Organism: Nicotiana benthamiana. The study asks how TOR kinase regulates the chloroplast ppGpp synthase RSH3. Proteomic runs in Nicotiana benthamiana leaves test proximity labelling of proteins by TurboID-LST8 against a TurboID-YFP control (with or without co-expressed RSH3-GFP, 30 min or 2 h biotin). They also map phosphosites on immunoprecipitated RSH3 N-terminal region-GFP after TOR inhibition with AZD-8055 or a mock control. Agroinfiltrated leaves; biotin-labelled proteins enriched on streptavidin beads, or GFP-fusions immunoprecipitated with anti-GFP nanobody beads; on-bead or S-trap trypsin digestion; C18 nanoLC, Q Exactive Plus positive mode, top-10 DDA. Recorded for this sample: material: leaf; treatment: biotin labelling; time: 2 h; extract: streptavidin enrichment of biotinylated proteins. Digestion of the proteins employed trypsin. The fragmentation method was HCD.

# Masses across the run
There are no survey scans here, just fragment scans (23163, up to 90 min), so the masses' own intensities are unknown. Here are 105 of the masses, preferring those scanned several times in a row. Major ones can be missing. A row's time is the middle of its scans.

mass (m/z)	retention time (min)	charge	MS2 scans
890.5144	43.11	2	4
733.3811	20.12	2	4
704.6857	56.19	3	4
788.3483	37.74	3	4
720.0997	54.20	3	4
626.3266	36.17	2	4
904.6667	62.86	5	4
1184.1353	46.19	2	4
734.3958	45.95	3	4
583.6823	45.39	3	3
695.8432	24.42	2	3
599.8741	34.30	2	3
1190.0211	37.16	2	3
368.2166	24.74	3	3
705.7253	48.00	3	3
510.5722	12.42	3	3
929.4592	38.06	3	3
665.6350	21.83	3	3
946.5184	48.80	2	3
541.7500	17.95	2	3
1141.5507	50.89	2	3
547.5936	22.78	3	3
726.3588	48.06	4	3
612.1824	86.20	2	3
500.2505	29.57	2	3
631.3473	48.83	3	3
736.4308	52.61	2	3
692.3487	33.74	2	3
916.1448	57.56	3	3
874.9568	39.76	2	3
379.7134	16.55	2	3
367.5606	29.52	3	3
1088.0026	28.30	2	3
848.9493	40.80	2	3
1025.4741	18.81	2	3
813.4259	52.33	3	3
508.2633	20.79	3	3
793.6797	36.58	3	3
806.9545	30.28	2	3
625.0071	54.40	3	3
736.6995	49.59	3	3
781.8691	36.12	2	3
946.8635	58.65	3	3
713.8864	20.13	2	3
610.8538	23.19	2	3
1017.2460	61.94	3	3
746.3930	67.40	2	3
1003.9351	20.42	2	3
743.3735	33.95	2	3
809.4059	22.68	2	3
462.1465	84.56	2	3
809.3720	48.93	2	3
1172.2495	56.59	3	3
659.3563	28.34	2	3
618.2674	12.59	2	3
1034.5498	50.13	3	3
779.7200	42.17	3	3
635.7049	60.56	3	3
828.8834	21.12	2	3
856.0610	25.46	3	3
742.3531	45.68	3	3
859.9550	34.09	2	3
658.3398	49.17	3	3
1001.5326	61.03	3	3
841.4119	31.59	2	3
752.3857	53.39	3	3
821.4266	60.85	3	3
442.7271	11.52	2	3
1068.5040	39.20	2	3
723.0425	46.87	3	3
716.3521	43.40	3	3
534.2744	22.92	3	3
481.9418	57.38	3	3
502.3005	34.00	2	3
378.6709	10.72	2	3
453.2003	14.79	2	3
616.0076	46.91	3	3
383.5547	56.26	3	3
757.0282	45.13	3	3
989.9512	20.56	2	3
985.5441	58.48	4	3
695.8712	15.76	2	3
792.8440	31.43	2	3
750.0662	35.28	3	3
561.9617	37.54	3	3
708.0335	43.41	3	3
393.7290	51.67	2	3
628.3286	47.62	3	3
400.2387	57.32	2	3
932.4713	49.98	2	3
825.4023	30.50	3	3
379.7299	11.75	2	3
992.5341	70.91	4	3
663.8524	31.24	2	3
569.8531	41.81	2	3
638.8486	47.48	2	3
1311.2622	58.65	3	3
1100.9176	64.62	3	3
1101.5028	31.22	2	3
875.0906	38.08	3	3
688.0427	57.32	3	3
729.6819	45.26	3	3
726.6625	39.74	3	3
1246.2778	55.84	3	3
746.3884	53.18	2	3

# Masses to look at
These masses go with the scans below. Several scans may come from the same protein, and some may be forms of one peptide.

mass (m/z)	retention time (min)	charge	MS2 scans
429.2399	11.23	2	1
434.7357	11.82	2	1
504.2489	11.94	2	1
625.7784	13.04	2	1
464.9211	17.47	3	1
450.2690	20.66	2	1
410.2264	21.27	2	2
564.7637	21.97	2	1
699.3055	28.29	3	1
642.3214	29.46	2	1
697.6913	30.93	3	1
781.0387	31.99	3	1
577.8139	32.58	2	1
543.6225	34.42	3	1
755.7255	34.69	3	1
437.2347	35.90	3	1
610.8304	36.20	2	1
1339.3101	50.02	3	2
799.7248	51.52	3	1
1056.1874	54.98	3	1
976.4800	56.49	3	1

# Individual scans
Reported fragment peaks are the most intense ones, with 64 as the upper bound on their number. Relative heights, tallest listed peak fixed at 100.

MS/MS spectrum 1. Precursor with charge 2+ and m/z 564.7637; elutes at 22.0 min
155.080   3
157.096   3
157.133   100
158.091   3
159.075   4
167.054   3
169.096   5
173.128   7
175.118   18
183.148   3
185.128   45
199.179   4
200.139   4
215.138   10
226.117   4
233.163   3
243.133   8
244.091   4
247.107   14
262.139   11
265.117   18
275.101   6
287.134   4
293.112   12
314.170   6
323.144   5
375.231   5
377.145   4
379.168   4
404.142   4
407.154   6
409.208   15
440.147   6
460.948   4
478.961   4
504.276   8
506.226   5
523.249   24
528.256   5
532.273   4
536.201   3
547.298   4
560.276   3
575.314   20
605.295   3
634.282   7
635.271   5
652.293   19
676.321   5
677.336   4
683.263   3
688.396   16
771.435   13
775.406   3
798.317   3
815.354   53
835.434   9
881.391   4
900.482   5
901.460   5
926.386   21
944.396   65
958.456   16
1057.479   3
Top candidate: ALEYENFDK (prob. 0.99)
Annotated peaks: 157.13: a(2); 185.13: b(2); 215.14: internal LE-CO; 243.13: internal LE; 244.09: internal EN; 262.14: y(2); 314.17: b(3); 377.15: internal NFD; 407.15: internal YEN; 409.21: y(3); 506.23: y(4)-NH3; 523.25: y(4); 536.20: internal EYEN; 634.28: y(5)-H2O; 635.27: y(5)-NH3; 652.29: y(5); 815.35: y(6); 926.39: y(7)-H2O; 944.40: y(7); 1057.48: y(8)
Another precursor seems to contribute: YEM[Oxidation]LAELSR, charge 2, m/z 564.27; its peaks: 175.12: y(1); 293.11: b(2); 375.23: y(3); 440.15: b(3); 504.28: y(4); 575.31: y(5); 688.40: y(6); 835.43: y(7)

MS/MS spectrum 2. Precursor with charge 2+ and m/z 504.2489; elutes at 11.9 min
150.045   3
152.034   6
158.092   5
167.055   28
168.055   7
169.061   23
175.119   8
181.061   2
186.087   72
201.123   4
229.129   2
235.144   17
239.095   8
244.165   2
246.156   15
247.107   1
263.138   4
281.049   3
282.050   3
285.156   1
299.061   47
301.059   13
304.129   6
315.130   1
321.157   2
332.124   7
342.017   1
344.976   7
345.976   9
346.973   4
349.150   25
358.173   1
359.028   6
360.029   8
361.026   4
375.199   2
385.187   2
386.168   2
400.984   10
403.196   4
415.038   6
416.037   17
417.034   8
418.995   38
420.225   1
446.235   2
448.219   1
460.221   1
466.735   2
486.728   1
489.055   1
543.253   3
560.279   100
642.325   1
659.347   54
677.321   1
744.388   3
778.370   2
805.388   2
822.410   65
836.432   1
Top candidate: no confident match

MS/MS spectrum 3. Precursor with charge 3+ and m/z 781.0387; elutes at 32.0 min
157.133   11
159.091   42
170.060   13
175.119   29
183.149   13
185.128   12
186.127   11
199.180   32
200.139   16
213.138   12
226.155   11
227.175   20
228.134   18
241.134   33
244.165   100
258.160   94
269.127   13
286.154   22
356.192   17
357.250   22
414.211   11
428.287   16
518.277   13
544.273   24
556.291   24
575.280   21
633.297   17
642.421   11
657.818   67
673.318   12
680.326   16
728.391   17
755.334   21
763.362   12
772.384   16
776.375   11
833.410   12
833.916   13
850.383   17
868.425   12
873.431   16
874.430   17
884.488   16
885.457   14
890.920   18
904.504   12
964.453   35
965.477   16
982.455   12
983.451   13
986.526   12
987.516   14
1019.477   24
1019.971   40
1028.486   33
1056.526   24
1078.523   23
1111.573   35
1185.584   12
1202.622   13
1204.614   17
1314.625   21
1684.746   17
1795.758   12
Top candidate: WVQFDDDNPIPQREEDIPK (prob. 0.90)
Annotated peaks: 159.09: imm. W; 226.16: y(2)-H2O; 244.17: y(2); 258.16: a(2); 286.15: b(2); 357.25: y(3); 414.21: b(3); 556.29: y(9)++; 755.33: internal PQREED; 833.41: y(14)++; 833.92: y(14)++ isotope; 890.92: y(15)++; 964.45: y(16)++; 1019.48: y(17)-H2O++; 1019.97: y(17)-NH3++; 1028.49: y(17)++; 1111.57: y(9)

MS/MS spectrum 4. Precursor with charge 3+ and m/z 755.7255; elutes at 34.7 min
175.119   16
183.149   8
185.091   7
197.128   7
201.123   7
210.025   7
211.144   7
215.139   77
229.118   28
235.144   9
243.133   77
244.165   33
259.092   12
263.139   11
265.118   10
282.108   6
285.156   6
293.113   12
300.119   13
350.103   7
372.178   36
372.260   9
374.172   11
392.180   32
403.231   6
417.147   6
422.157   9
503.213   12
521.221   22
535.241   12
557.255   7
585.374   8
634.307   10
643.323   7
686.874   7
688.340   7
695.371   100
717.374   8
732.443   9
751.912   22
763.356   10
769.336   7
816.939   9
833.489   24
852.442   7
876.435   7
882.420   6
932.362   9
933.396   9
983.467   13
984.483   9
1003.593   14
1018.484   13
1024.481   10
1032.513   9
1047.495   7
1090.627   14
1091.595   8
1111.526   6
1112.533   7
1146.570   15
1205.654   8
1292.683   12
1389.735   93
Top candidate: LEEYVEIPSDSGITFNVKPK (prob. 0.99)
Annotated peaks: 183.15: internal IP-CO; 185.09: internal PS; 201.12: internal VE-CO; 211.14: internal IP; 215.14: a(2); 229.12: internal VE; 235.14: internal YV-CO; 243.13: b(2); 244.17: y(2); 259.09: internal EE; 263.14: internal YV; 265.12: internal EY-CO; 282.11: internal PSD-H2O; 293.11: internal EY; 300.12: internal PSD; 372.18: b(3); 372.26: y(3); 374.17: internal EYV-H2O; 392.18: internal EYV; 422.16: internal EEY; 521.22: internal EEYV; 535.24: b(4); 557.26: internal PSDSGI; 585.37: y(5); 634.31: b(5); 695.37: y(13)++; 732.44: y(6); 751.91: y(14)++; 763.36: b(6); 833.49: y(7); 876.44: b(7); 1003.59: y(9); 1090.63: y(10); 1205.65: y(11); 1292.68: y(12); 1389.74: y(13)

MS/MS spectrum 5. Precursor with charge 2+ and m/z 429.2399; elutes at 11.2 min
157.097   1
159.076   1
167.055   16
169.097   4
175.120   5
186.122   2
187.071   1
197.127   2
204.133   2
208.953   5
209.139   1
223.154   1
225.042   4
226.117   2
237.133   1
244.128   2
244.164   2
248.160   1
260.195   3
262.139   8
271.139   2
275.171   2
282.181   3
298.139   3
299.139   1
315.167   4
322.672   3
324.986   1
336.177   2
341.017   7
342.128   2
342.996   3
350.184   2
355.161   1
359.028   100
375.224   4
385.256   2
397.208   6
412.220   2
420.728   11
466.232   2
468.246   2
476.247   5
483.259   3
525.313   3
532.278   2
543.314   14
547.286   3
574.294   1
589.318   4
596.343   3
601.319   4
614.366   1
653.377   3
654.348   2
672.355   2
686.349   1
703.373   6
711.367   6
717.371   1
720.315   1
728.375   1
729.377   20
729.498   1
Top candidate: KGEPALDK (prob. 0.99)
Annotated peaks: 169.10: b(2)-NH3; 186.12: b(2); 244.13: y(2)-H2O; 262.14: y(2); 282.18: internal PAL; 298.14: b(3)-NH3; 315.17: b(3); 355.16: internal GEPA; 375.22: y(3); 397.21: internal PALD; 412.22: b(4); 420.73: parent-NH3++; 466.23: b(5)-NH3; 483.26: b(5); 543.31: y(5); 596.34: b(6); 654.35: y(6)-H2O; 672.36: y(6); 711.37: b(7); 729.38: y(7)

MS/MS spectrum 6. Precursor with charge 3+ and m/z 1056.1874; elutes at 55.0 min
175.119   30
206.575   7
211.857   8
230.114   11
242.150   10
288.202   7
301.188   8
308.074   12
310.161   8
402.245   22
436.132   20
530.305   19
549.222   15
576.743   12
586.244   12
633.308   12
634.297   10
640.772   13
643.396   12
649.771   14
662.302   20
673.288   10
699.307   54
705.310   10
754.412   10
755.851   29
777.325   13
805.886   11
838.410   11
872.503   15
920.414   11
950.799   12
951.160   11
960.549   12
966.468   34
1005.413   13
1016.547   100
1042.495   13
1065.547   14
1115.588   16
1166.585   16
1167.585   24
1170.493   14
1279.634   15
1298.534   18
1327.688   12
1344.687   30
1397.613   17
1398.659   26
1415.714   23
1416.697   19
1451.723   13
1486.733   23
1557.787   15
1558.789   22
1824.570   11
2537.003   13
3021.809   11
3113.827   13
Top candidate: M[Oxidation]C[Carbamidomethyl]QLLDEYTQVLVAAADNVGSTQLQNIR (prob. 0.99)
Annotated peaks: 175.12: y(1); 230.11: internal TQ; 242.15: internal QL; 288.20: y(2); 308.07: b(2); 402.25: y(3); 436.13: b(3); 530.31: y(4); 549.22: b(4); 643.40: y(5); 662.30: b(5); 754.41: y(6)-NH3; 777.33: b(6); 872.50: y(7); 1016.55: y(9); 1170.49: b(9); 1298.53: b(10); 1344.69: y(12); 1397.61: b(11); 1415.71: y(13); 1557.79: y(15); 1558.79: y(15) isotope

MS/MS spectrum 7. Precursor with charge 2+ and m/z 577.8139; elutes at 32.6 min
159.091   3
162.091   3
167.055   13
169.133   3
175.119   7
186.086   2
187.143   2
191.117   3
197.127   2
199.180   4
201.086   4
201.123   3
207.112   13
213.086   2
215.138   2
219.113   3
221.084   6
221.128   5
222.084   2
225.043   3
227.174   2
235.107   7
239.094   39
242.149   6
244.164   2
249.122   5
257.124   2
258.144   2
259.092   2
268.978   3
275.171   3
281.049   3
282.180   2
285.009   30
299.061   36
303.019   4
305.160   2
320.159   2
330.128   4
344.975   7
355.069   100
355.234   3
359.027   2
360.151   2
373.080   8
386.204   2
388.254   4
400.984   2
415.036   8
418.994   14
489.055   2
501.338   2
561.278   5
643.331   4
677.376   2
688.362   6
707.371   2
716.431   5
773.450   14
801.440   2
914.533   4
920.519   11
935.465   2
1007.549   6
Top candidate: FSFGSQLLQK (prob. 0.90)
Annotated peaks: 207.11: a(2); 235.11: b(2); 258.14: y(2)-NH3; 275.17: y(2); 388.25: y(3); 501.34: y(4); 716.43: y(6); 773.45: y(7); 920.52: y(8); 1007.55: y(9)

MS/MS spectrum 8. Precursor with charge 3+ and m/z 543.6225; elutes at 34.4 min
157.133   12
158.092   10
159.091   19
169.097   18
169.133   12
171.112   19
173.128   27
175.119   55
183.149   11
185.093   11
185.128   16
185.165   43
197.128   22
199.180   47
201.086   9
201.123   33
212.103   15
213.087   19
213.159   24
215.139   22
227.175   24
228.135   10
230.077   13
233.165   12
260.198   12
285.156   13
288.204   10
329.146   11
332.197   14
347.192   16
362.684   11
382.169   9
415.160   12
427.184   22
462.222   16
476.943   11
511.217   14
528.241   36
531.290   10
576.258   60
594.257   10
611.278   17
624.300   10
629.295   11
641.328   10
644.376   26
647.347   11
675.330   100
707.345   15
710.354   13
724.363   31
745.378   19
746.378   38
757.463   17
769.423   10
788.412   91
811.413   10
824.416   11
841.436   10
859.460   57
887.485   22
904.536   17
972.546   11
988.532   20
Top candidate: IGNNEITVLVNDAEK (prob. 0.99)
Annotated peaks: 171.11: b(2); 285.16: b(3); 329.15: internal VND; 347.19: y(3); 382.17: b(4)-NH3; 462.22: y(4); 511.22: b(5)-NH3; 528.24: b(5); 576.26: y(5); 624.30: b(6)-NH3; 641.33: b(6); 675.33: y(6); 724.36: b(7)-H2O; 788.41: y(7); 824.42: b(8)-NH3; 841.44: b(8); 887.49: y(8); 988.53: y(9)

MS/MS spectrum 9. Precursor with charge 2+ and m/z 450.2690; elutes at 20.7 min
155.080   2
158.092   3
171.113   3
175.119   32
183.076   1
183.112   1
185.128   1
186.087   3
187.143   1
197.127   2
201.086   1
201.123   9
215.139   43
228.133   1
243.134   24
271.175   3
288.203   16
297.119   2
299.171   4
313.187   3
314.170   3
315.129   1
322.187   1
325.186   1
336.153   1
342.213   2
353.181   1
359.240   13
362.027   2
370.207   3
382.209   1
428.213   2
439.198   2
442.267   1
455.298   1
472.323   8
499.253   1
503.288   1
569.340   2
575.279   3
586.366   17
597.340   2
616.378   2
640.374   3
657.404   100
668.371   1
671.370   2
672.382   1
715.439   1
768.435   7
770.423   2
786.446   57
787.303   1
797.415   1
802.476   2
Top candidate: IEANLALR (prob. 0.99)
Annotated peaks: 158.09: y(1)-NH3; 175.12: y(1); 183.08: internal EA-H2O; 185.13: internal LA; 186.09: internal AN; 201.09: internal EA; 215.14: a(2); 228.13: internal NL; 243.13: b(2); 271.18: y(2)-NH3; 288.20: y(2); 297.12: internal EAN-H2O; 299.17: internal ANL; 314.17: b(3); 315.13: internal EAN; 342.21: y(3)-NH3; 359.24: y(3); 370.21: internal ANLA; 428.21: b(4); 455.30: y(4)-NH3; 472.32: y(4); 569.34: y(5)-NH3; 586.37: y(5); 640.37: y(6)-NH3; 657.40: y(6); 768.44: y(7)-H2O; 786.45: y(7)

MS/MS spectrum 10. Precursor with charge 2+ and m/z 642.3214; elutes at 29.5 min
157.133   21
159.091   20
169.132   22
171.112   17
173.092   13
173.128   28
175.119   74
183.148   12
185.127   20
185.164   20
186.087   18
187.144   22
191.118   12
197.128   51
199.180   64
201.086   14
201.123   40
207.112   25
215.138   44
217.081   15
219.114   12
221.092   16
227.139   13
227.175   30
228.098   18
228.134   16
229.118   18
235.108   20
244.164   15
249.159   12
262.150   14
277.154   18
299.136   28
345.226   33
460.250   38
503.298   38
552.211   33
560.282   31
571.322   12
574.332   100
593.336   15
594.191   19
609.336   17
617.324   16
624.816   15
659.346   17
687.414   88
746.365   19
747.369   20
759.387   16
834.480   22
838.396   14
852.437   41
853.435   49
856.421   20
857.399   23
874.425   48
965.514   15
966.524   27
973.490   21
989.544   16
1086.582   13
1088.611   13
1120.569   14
Top candidate: YGDNFIASIQR (prob. 0.99)
Annotated peaks: 175.12: y(1); 221.09: b(2); 503.30: y(4); 574.33: y(5); 687.41: y(6); 834.48: y(7); 1120.57: y(10)
Another precursor seems to contribute: LLEYGNM[Oxidation]LVQEQENVK, charge 3, m/z 641.66; its peaks: 227.18: b(2); 617.32: y(5); 746.37: y(6); 874.43: y(7); 973.49: y(8); 1086.58: y(9)

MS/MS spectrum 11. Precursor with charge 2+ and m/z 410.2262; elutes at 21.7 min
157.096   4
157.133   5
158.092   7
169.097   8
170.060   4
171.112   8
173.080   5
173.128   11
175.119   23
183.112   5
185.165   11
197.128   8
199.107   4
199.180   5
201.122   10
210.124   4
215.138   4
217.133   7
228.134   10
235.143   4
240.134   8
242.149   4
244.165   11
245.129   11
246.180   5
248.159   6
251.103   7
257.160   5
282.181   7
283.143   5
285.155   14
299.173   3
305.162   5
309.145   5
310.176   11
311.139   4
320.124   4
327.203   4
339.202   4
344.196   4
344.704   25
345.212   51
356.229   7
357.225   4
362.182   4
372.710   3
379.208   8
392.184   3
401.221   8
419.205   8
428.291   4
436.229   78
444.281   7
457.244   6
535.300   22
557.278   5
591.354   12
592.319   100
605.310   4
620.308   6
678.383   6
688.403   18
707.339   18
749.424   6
Top candidate: GGIGVGGFR (prob. 0.50) / GGLGVGGFR (prob. 0.50)
These differ only by I and L, which have the same mass.
Annotated peaks (top candidate): 157.10: internal GV; 158.09: y(1)-NH3; 171.11: internal GI; 175.12: y(1); 210.12: b(3)-H2O; 228.13: b(3); 257.16: a(4); 285.16: b(4); 305.16: y(2)-NH3; 327.20: internal GIGV; 362.18: y(3)-NH3; 379.21: y(3); 401.22: parent-H2O++; 419.21: y(4)-NH3; 436.23: y(4); 535.30: y(5); 592.32: y(6)

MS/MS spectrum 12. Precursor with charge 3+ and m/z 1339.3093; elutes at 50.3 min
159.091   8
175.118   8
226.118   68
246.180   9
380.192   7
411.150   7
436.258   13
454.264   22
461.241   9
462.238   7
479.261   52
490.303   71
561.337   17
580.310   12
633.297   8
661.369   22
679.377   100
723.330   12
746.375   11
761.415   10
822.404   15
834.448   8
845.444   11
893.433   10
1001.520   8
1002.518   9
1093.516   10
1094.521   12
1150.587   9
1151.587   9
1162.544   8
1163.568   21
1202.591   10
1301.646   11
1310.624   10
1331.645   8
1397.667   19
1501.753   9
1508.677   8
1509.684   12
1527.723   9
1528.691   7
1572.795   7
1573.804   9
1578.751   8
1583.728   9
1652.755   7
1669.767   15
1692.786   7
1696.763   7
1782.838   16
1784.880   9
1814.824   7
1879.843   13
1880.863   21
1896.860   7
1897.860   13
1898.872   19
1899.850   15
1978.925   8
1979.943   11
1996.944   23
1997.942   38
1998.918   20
Top candidate: none found

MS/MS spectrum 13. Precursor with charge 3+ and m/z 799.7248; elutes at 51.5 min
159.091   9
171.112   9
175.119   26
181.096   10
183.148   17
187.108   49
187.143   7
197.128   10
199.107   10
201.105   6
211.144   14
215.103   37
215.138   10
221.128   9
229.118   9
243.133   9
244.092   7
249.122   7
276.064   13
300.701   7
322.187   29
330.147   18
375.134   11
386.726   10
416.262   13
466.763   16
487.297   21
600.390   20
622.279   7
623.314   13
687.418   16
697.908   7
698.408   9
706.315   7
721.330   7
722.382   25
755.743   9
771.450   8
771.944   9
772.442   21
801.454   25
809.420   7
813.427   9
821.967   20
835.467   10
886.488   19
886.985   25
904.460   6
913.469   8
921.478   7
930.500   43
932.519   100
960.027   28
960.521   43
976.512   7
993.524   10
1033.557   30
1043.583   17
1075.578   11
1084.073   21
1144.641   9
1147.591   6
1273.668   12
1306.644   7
Top candidate: DVLDGSSVGFM[Oxidation]ETLENSLAQLR (prob. 0.99)
Annotated peaks: 175.12: y(1); 187.11: a(2); 215.10: b(2); 300.70: y(5)++; 416.26: y(3); 487.30: y(4); 600.39: y(5); 687.42: y(6); 801.45: y(7); 913.47: y(8)-NH3; 930.50: y(8); 1043.58: y(9); 1144.64: y(10); 1273.67: y(11)

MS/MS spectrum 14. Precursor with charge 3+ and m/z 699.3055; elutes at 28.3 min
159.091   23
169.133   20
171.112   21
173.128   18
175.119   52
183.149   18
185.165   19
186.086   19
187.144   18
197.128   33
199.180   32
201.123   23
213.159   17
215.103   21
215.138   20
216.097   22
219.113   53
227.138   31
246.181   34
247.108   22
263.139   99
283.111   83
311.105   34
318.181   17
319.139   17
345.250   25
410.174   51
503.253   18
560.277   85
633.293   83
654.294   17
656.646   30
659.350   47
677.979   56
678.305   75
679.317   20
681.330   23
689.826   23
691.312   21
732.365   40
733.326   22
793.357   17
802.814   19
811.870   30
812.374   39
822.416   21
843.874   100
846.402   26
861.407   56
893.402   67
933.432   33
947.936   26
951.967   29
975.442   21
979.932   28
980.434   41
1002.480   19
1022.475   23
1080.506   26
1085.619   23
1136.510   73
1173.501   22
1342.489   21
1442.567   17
Top candidate: M[Oxidation]YVTM[Oxidation]DRYENDWDVVK (prob. 0.90)
Annotated peaks: 159.09: imm. W; 173.13: y(3)++; 246.18: y(2); 247.11: b(2)-CH4SO; 283.11: a(2); 311.11: b(2); 345.25: y(3); 410.17: b(3); 677.98: parent-CH4SO+++; 793.36: y(12)++; 811.87: y(13)-CH4SO++; 812.37: y(13)-CH4SO++ isotope; 843.87: y(13)++; 861.41: y(14)-CH4SO++; 893.40: y(14)++
Another precursor seems to contribute: FGNFSIEAEC[Carbamidomethyl]PK, charge 2, m/z 699.82; its peaks: 319.14: b(3); 846.40: y(7); 933.43: y(8); 1080.51: y(9)

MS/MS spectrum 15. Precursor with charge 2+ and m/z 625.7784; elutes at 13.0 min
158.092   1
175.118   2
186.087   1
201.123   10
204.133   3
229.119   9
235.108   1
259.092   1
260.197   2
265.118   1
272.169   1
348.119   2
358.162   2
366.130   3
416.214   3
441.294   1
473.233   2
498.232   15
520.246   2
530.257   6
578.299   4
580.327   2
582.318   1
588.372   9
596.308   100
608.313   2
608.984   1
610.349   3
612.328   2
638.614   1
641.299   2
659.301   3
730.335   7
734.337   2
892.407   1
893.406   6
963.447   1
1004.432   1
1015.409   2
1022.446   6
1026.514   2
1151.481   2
Top candidate: VEEYAEGGPN[Deamidated]GK (prob. 0.95)
Annotated peaks: 201.12: a(2); 204.13: y(2); 229.12: b(2); 358.16: b(3); 416.21: y(4); 473.23: y(5); 530.26: y(6); 641.30: y(7)-H2O; 659.30: y(7); 730.34: y(8); 893.41: y(9); 1004.43: y(10)-H2O; 1022.45: y(10); 1151.48: y(11)

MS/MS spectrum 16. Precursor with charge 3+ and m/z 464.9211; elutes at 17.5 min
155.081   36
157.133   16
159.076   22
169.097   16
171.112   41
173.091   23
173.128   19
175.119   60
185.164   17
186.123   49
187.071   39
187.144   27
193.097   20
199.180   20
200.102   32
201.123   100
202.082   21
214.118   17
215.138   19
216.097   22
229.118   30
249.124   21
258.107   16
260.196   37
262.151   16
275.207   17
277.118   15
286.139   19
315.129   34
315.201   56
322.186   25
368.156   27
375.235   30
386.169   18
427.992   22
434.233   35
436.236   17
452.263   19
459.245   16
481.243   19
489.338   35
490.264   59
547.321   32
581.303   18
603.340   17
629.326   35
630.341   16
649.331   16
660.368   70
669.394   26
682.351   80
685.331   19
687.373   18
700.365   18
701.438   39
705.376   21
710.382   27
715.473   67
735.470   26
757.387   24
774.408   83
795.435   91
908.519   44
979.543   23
Top candidate: VADAQIITEHPAK (prob. 0.99)
Annotated peaks: 171.11: b(2); 201.12: y(2)-NH3; 258.11: internal ADA; 286.14: b(3); 315.13: internal DAQ; 315.20: y(3); 368.16: internal TEH; 386.17: internal ADAQ; 452.26: y(4); 459.25: parent-NH3+++; 481.24: internal ITEH; 581.30: y(5); 682.35: y(6); 795.44: y(7); 908.52: y(8)

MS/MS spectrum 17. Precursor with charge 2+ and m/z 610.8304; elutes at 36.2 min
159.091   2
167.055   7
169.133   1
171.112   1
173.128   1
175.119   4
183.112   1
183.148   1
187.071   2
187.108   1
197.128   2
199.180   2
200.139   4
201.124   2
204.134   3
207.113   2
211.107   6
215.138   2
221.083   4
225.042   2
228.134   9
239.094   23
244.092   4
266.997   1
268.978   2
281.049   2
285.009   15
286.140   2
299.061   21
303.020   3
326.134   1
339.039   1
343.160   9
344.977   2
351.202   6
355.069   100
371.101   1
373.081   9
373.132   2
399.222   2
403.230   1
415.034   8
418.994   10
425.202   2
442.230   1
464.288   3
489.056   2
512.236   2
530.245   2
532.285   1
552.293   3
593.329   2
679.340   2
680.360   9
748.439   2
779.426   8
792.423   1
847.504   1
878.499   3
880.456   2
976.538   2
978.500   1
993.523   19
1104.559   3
Top candidate: VQDVVSEIFGK (prob. 0.99)
Annotated peaks: 187.11: y(2)-NH3; 200.14: a(2); 204.13: y(2); 211.11: b(2)-NH3; 228.13: b(2); 326.13: b(3)-NH3; 343.16: b(3); 351.20: y(3); 425.20: b(4)-NH3; 442.23: b(4); 464.29: y(4); 552.29: y(10)-H2O++; 593.33: y(5); 680.36: y(6); 779.43: y(7); 878.50: y(8); 993.52: y(9); 1104.56: y(10)-NH3

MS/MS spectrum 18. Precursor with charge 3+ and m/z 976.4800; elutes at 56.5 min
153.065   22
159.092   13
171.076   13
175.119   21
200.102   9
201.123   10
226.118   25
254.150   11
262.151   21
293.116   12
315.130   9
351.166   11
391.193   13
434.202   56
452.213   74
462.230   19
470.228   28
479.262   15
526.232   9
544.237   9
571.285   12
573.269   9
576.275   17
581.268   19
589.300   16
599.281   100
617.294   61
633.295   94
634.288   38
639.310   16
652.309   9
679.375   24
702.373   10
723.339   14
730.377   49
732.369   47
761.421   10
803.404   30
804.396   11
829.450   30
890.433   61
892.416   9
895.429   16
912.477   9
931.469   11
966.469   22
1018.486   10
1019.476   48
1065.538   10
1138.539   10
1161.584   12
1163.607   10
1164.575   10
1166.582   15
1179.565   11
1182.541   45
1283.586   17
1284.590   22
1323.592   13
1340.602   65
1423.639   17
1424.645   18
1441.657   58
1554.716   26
Top candidate: unassigned

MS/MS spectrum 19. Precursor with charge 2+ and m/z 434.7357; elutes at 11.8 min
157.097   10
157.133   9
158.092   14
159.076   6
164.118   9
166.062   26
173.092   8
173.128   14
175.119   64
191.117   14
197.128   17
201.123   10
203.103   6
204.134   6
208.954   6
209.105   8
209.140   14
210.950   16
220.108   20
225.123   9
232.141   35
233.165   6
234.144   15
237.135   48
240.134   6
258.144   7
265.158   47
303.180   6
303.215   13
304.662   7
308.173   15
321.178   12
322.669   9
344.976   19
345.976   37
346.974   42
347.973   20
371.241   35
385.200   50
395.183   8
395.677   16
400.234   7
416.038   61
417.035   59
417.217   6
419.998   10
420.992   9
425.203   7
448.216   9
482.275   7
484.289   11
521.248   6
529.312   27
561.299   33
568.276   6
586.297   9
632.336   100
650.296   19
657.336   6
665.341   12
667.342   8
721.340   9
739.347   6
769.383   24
Top candidate: VHALTDGR (prob. 0.99)
Annotated peaks: 158.09: y(1)-NH3; 175.12: y(1); 209.14: a(2); 232.14: y(2); 237.14: b(2); 308.17: b(3); 385.20: y(7)++; 448.22: y(4); 561.30: y(5); 632.34: y(6)

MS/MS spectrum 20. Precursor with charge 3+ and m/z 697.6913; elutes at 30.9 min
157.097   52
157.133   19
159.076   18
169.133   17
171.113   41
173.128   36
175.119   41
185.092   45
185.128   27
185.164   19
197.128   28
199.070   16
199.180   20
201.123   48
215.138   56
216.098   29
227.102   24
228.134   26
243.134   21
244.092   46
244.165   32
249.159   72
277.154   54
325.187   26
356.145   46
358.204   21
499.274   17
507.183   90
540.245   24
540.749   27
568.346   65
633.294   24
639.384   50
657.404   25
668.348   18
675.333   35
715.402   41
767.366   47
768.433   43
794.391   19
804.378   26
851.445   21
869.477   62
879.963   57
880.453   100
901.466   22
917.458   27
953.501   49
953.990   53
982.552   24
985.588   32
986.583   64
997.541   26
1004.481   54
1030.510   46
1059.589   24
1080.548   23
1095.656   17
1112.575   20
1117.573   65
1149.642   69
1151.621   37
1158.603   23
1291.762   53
Top candidate: SPFGTDTLLKEDAPETAVAK via the M+1 peak (prob. 0.90)
Annotated peaks: 157.10: a(2); 185.09: b(2); 201.12: y(2)-NH3; 358.20: y(7)++; 668.35: y(19)+++; 715.40: y(7); 768.43: y(8)-H2O; 851.45: y(16)++; 879.96: y(17)++; 901.47: y(9); 953.50: y(18)++; 1030.51: y(10); 1158.60: y(11)

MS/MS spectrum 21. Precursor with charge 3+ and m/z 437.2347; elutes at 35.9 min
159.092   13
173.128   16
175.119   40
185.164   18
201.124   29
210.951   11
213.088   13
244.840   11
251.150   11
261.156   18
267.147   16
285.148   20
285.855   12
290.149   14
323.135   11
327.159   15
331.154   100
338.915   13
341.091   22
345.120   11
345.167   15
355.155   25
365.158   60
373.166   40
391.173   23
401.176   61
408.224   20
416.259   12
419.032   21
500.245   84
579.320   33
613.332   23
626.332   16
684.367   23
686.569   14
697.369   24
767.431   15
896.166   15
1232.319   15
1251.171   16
Top candidate: REDVIAAFFNK (prob. 0.99)
Annotated peaks: 261.16: y(2); 290.15: internal AAF; 401.18: b(3); 408.22: y(3); 500.25: b(4); 613.33: b(5); 626.33: y(5); 684.37: b(6); 697.37: y(6)

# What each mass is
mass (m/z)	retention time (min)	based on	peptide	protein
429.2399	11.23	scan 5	KGEPALDK	2,3-bisphosphoglycerate-independent phosphoglycerate mutase (P35494)
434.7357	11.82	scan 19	VHALTDGR	2,3-bisphosphoglycerate-independent phosphoglycerate mutase (P35494)
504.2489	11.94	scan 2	unknown	-
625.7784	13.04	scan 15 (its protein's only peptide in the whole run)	VEEYAEGGPN[Deamidated]GK	ADP-ribosylation factor GTPase-activating protein AGD6 (A0A1S3X678) (rests on one peptide)
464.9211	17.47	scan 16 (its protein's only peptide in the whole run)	VADAQIITEHPAK	Pyrophosphate--fructose 6-phosphate 1-phosphotransferase subunit alpha (A0A1S4CHV4) (rests on one peptide)
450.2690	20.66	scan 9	IEANLALR	atpE
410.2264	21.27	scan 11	GGIGVGGFR (I or L uncertain)	40S ribosomal protein S19-3-like (A0A1U7YDP2)
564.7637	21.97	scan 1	ALEYENFDK	2,3-bisphosphoglycerate-independent phosphoglycerate mutase (P35494)
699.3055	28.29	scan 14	M[Oxidation]YVTM[Oxidation]DRYENDWDVVK	2,3-bisphosphoglycerate-independent phosphoglycerate mutase (P35494)
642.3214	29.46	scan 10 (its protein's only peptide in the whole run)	YGDNFIASIQR	Imidazole glycerol phosphate synthase hisHF (A0A1U7W5W6) (rests on one peptide)
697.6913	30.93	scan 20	SPFGTDTLLKEDAPETAVAK via the M+1 peak	Protein transport protein sec16 (A0A1U7WER1)
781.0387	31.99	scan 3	WVQFDDDNPIPQREEDIPK	Ubiquitin carboxyl-terminal hydrolase (A0A1U7WPX5)
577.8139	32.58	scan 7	FSFGSQLLQK	Protein transport protein sec16 (A0A1U7WER1)
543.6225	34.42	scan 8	IGNNEITVLVNDAEK	atpE
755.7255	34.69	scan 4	LEEYVEIPSDSGITFNVKPK	2,3-bisphosphoglycerate-independent phosphoglycerate mutase (P35494)
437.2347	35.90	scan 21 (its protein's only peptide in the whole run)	REDVIAAFFNK	Biotin--protein ligase 2 isoform X1 (A0A1U7XW43) (rests on one peptide)
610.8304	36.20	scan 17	VQDVVSEIFGK	a variant or close relative of Heat shock 70 kDa protein, mitochondrial-like (A0A1U7VNH8)
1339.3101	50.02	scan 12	unknown	-
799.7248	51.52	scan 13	DVLDGSSVGFM[Oxidation]ETLENSLAQLR	2,3-bisphosphoglycerate-independent phosphoglycerate mutase (P35494)
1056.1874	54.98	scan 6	M[Oxidation]C[Carbamidomethyl]QLLDEYTQVLVAAADNVGSTQLQNIR	60S acidic ribosomal protein P0 (A0A1U7XYU9)
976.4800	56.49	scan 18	unknown	-

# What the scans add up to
- Scans 1, 4, 5, 13, 14 and 19: 6 peptides of 2,3-bisphosphoglycerate-independent phosphoglycerate mutase (P35494, Nicotiana tabacum). These scans cover residues 163-192, 207-222, 296-304, 381-400 and 484-491 of its 559 residues.
- Scans 7 and 20: 2 peptides of Protein transport protein sec16 (LOC104227816, A0A1U7WER1, Nicotiana sylvestris). These scans cover residues 740-759 and 1191-1200 of its 1481 residues.
- Scans 8 and 9: 2 peptides of ATP synthase epsilon chain, chloroplastic (atpE, Q3C1J6, Nicotiana sylvestris). These scans cover residues 69-83 and 113-120 of its 133 residues.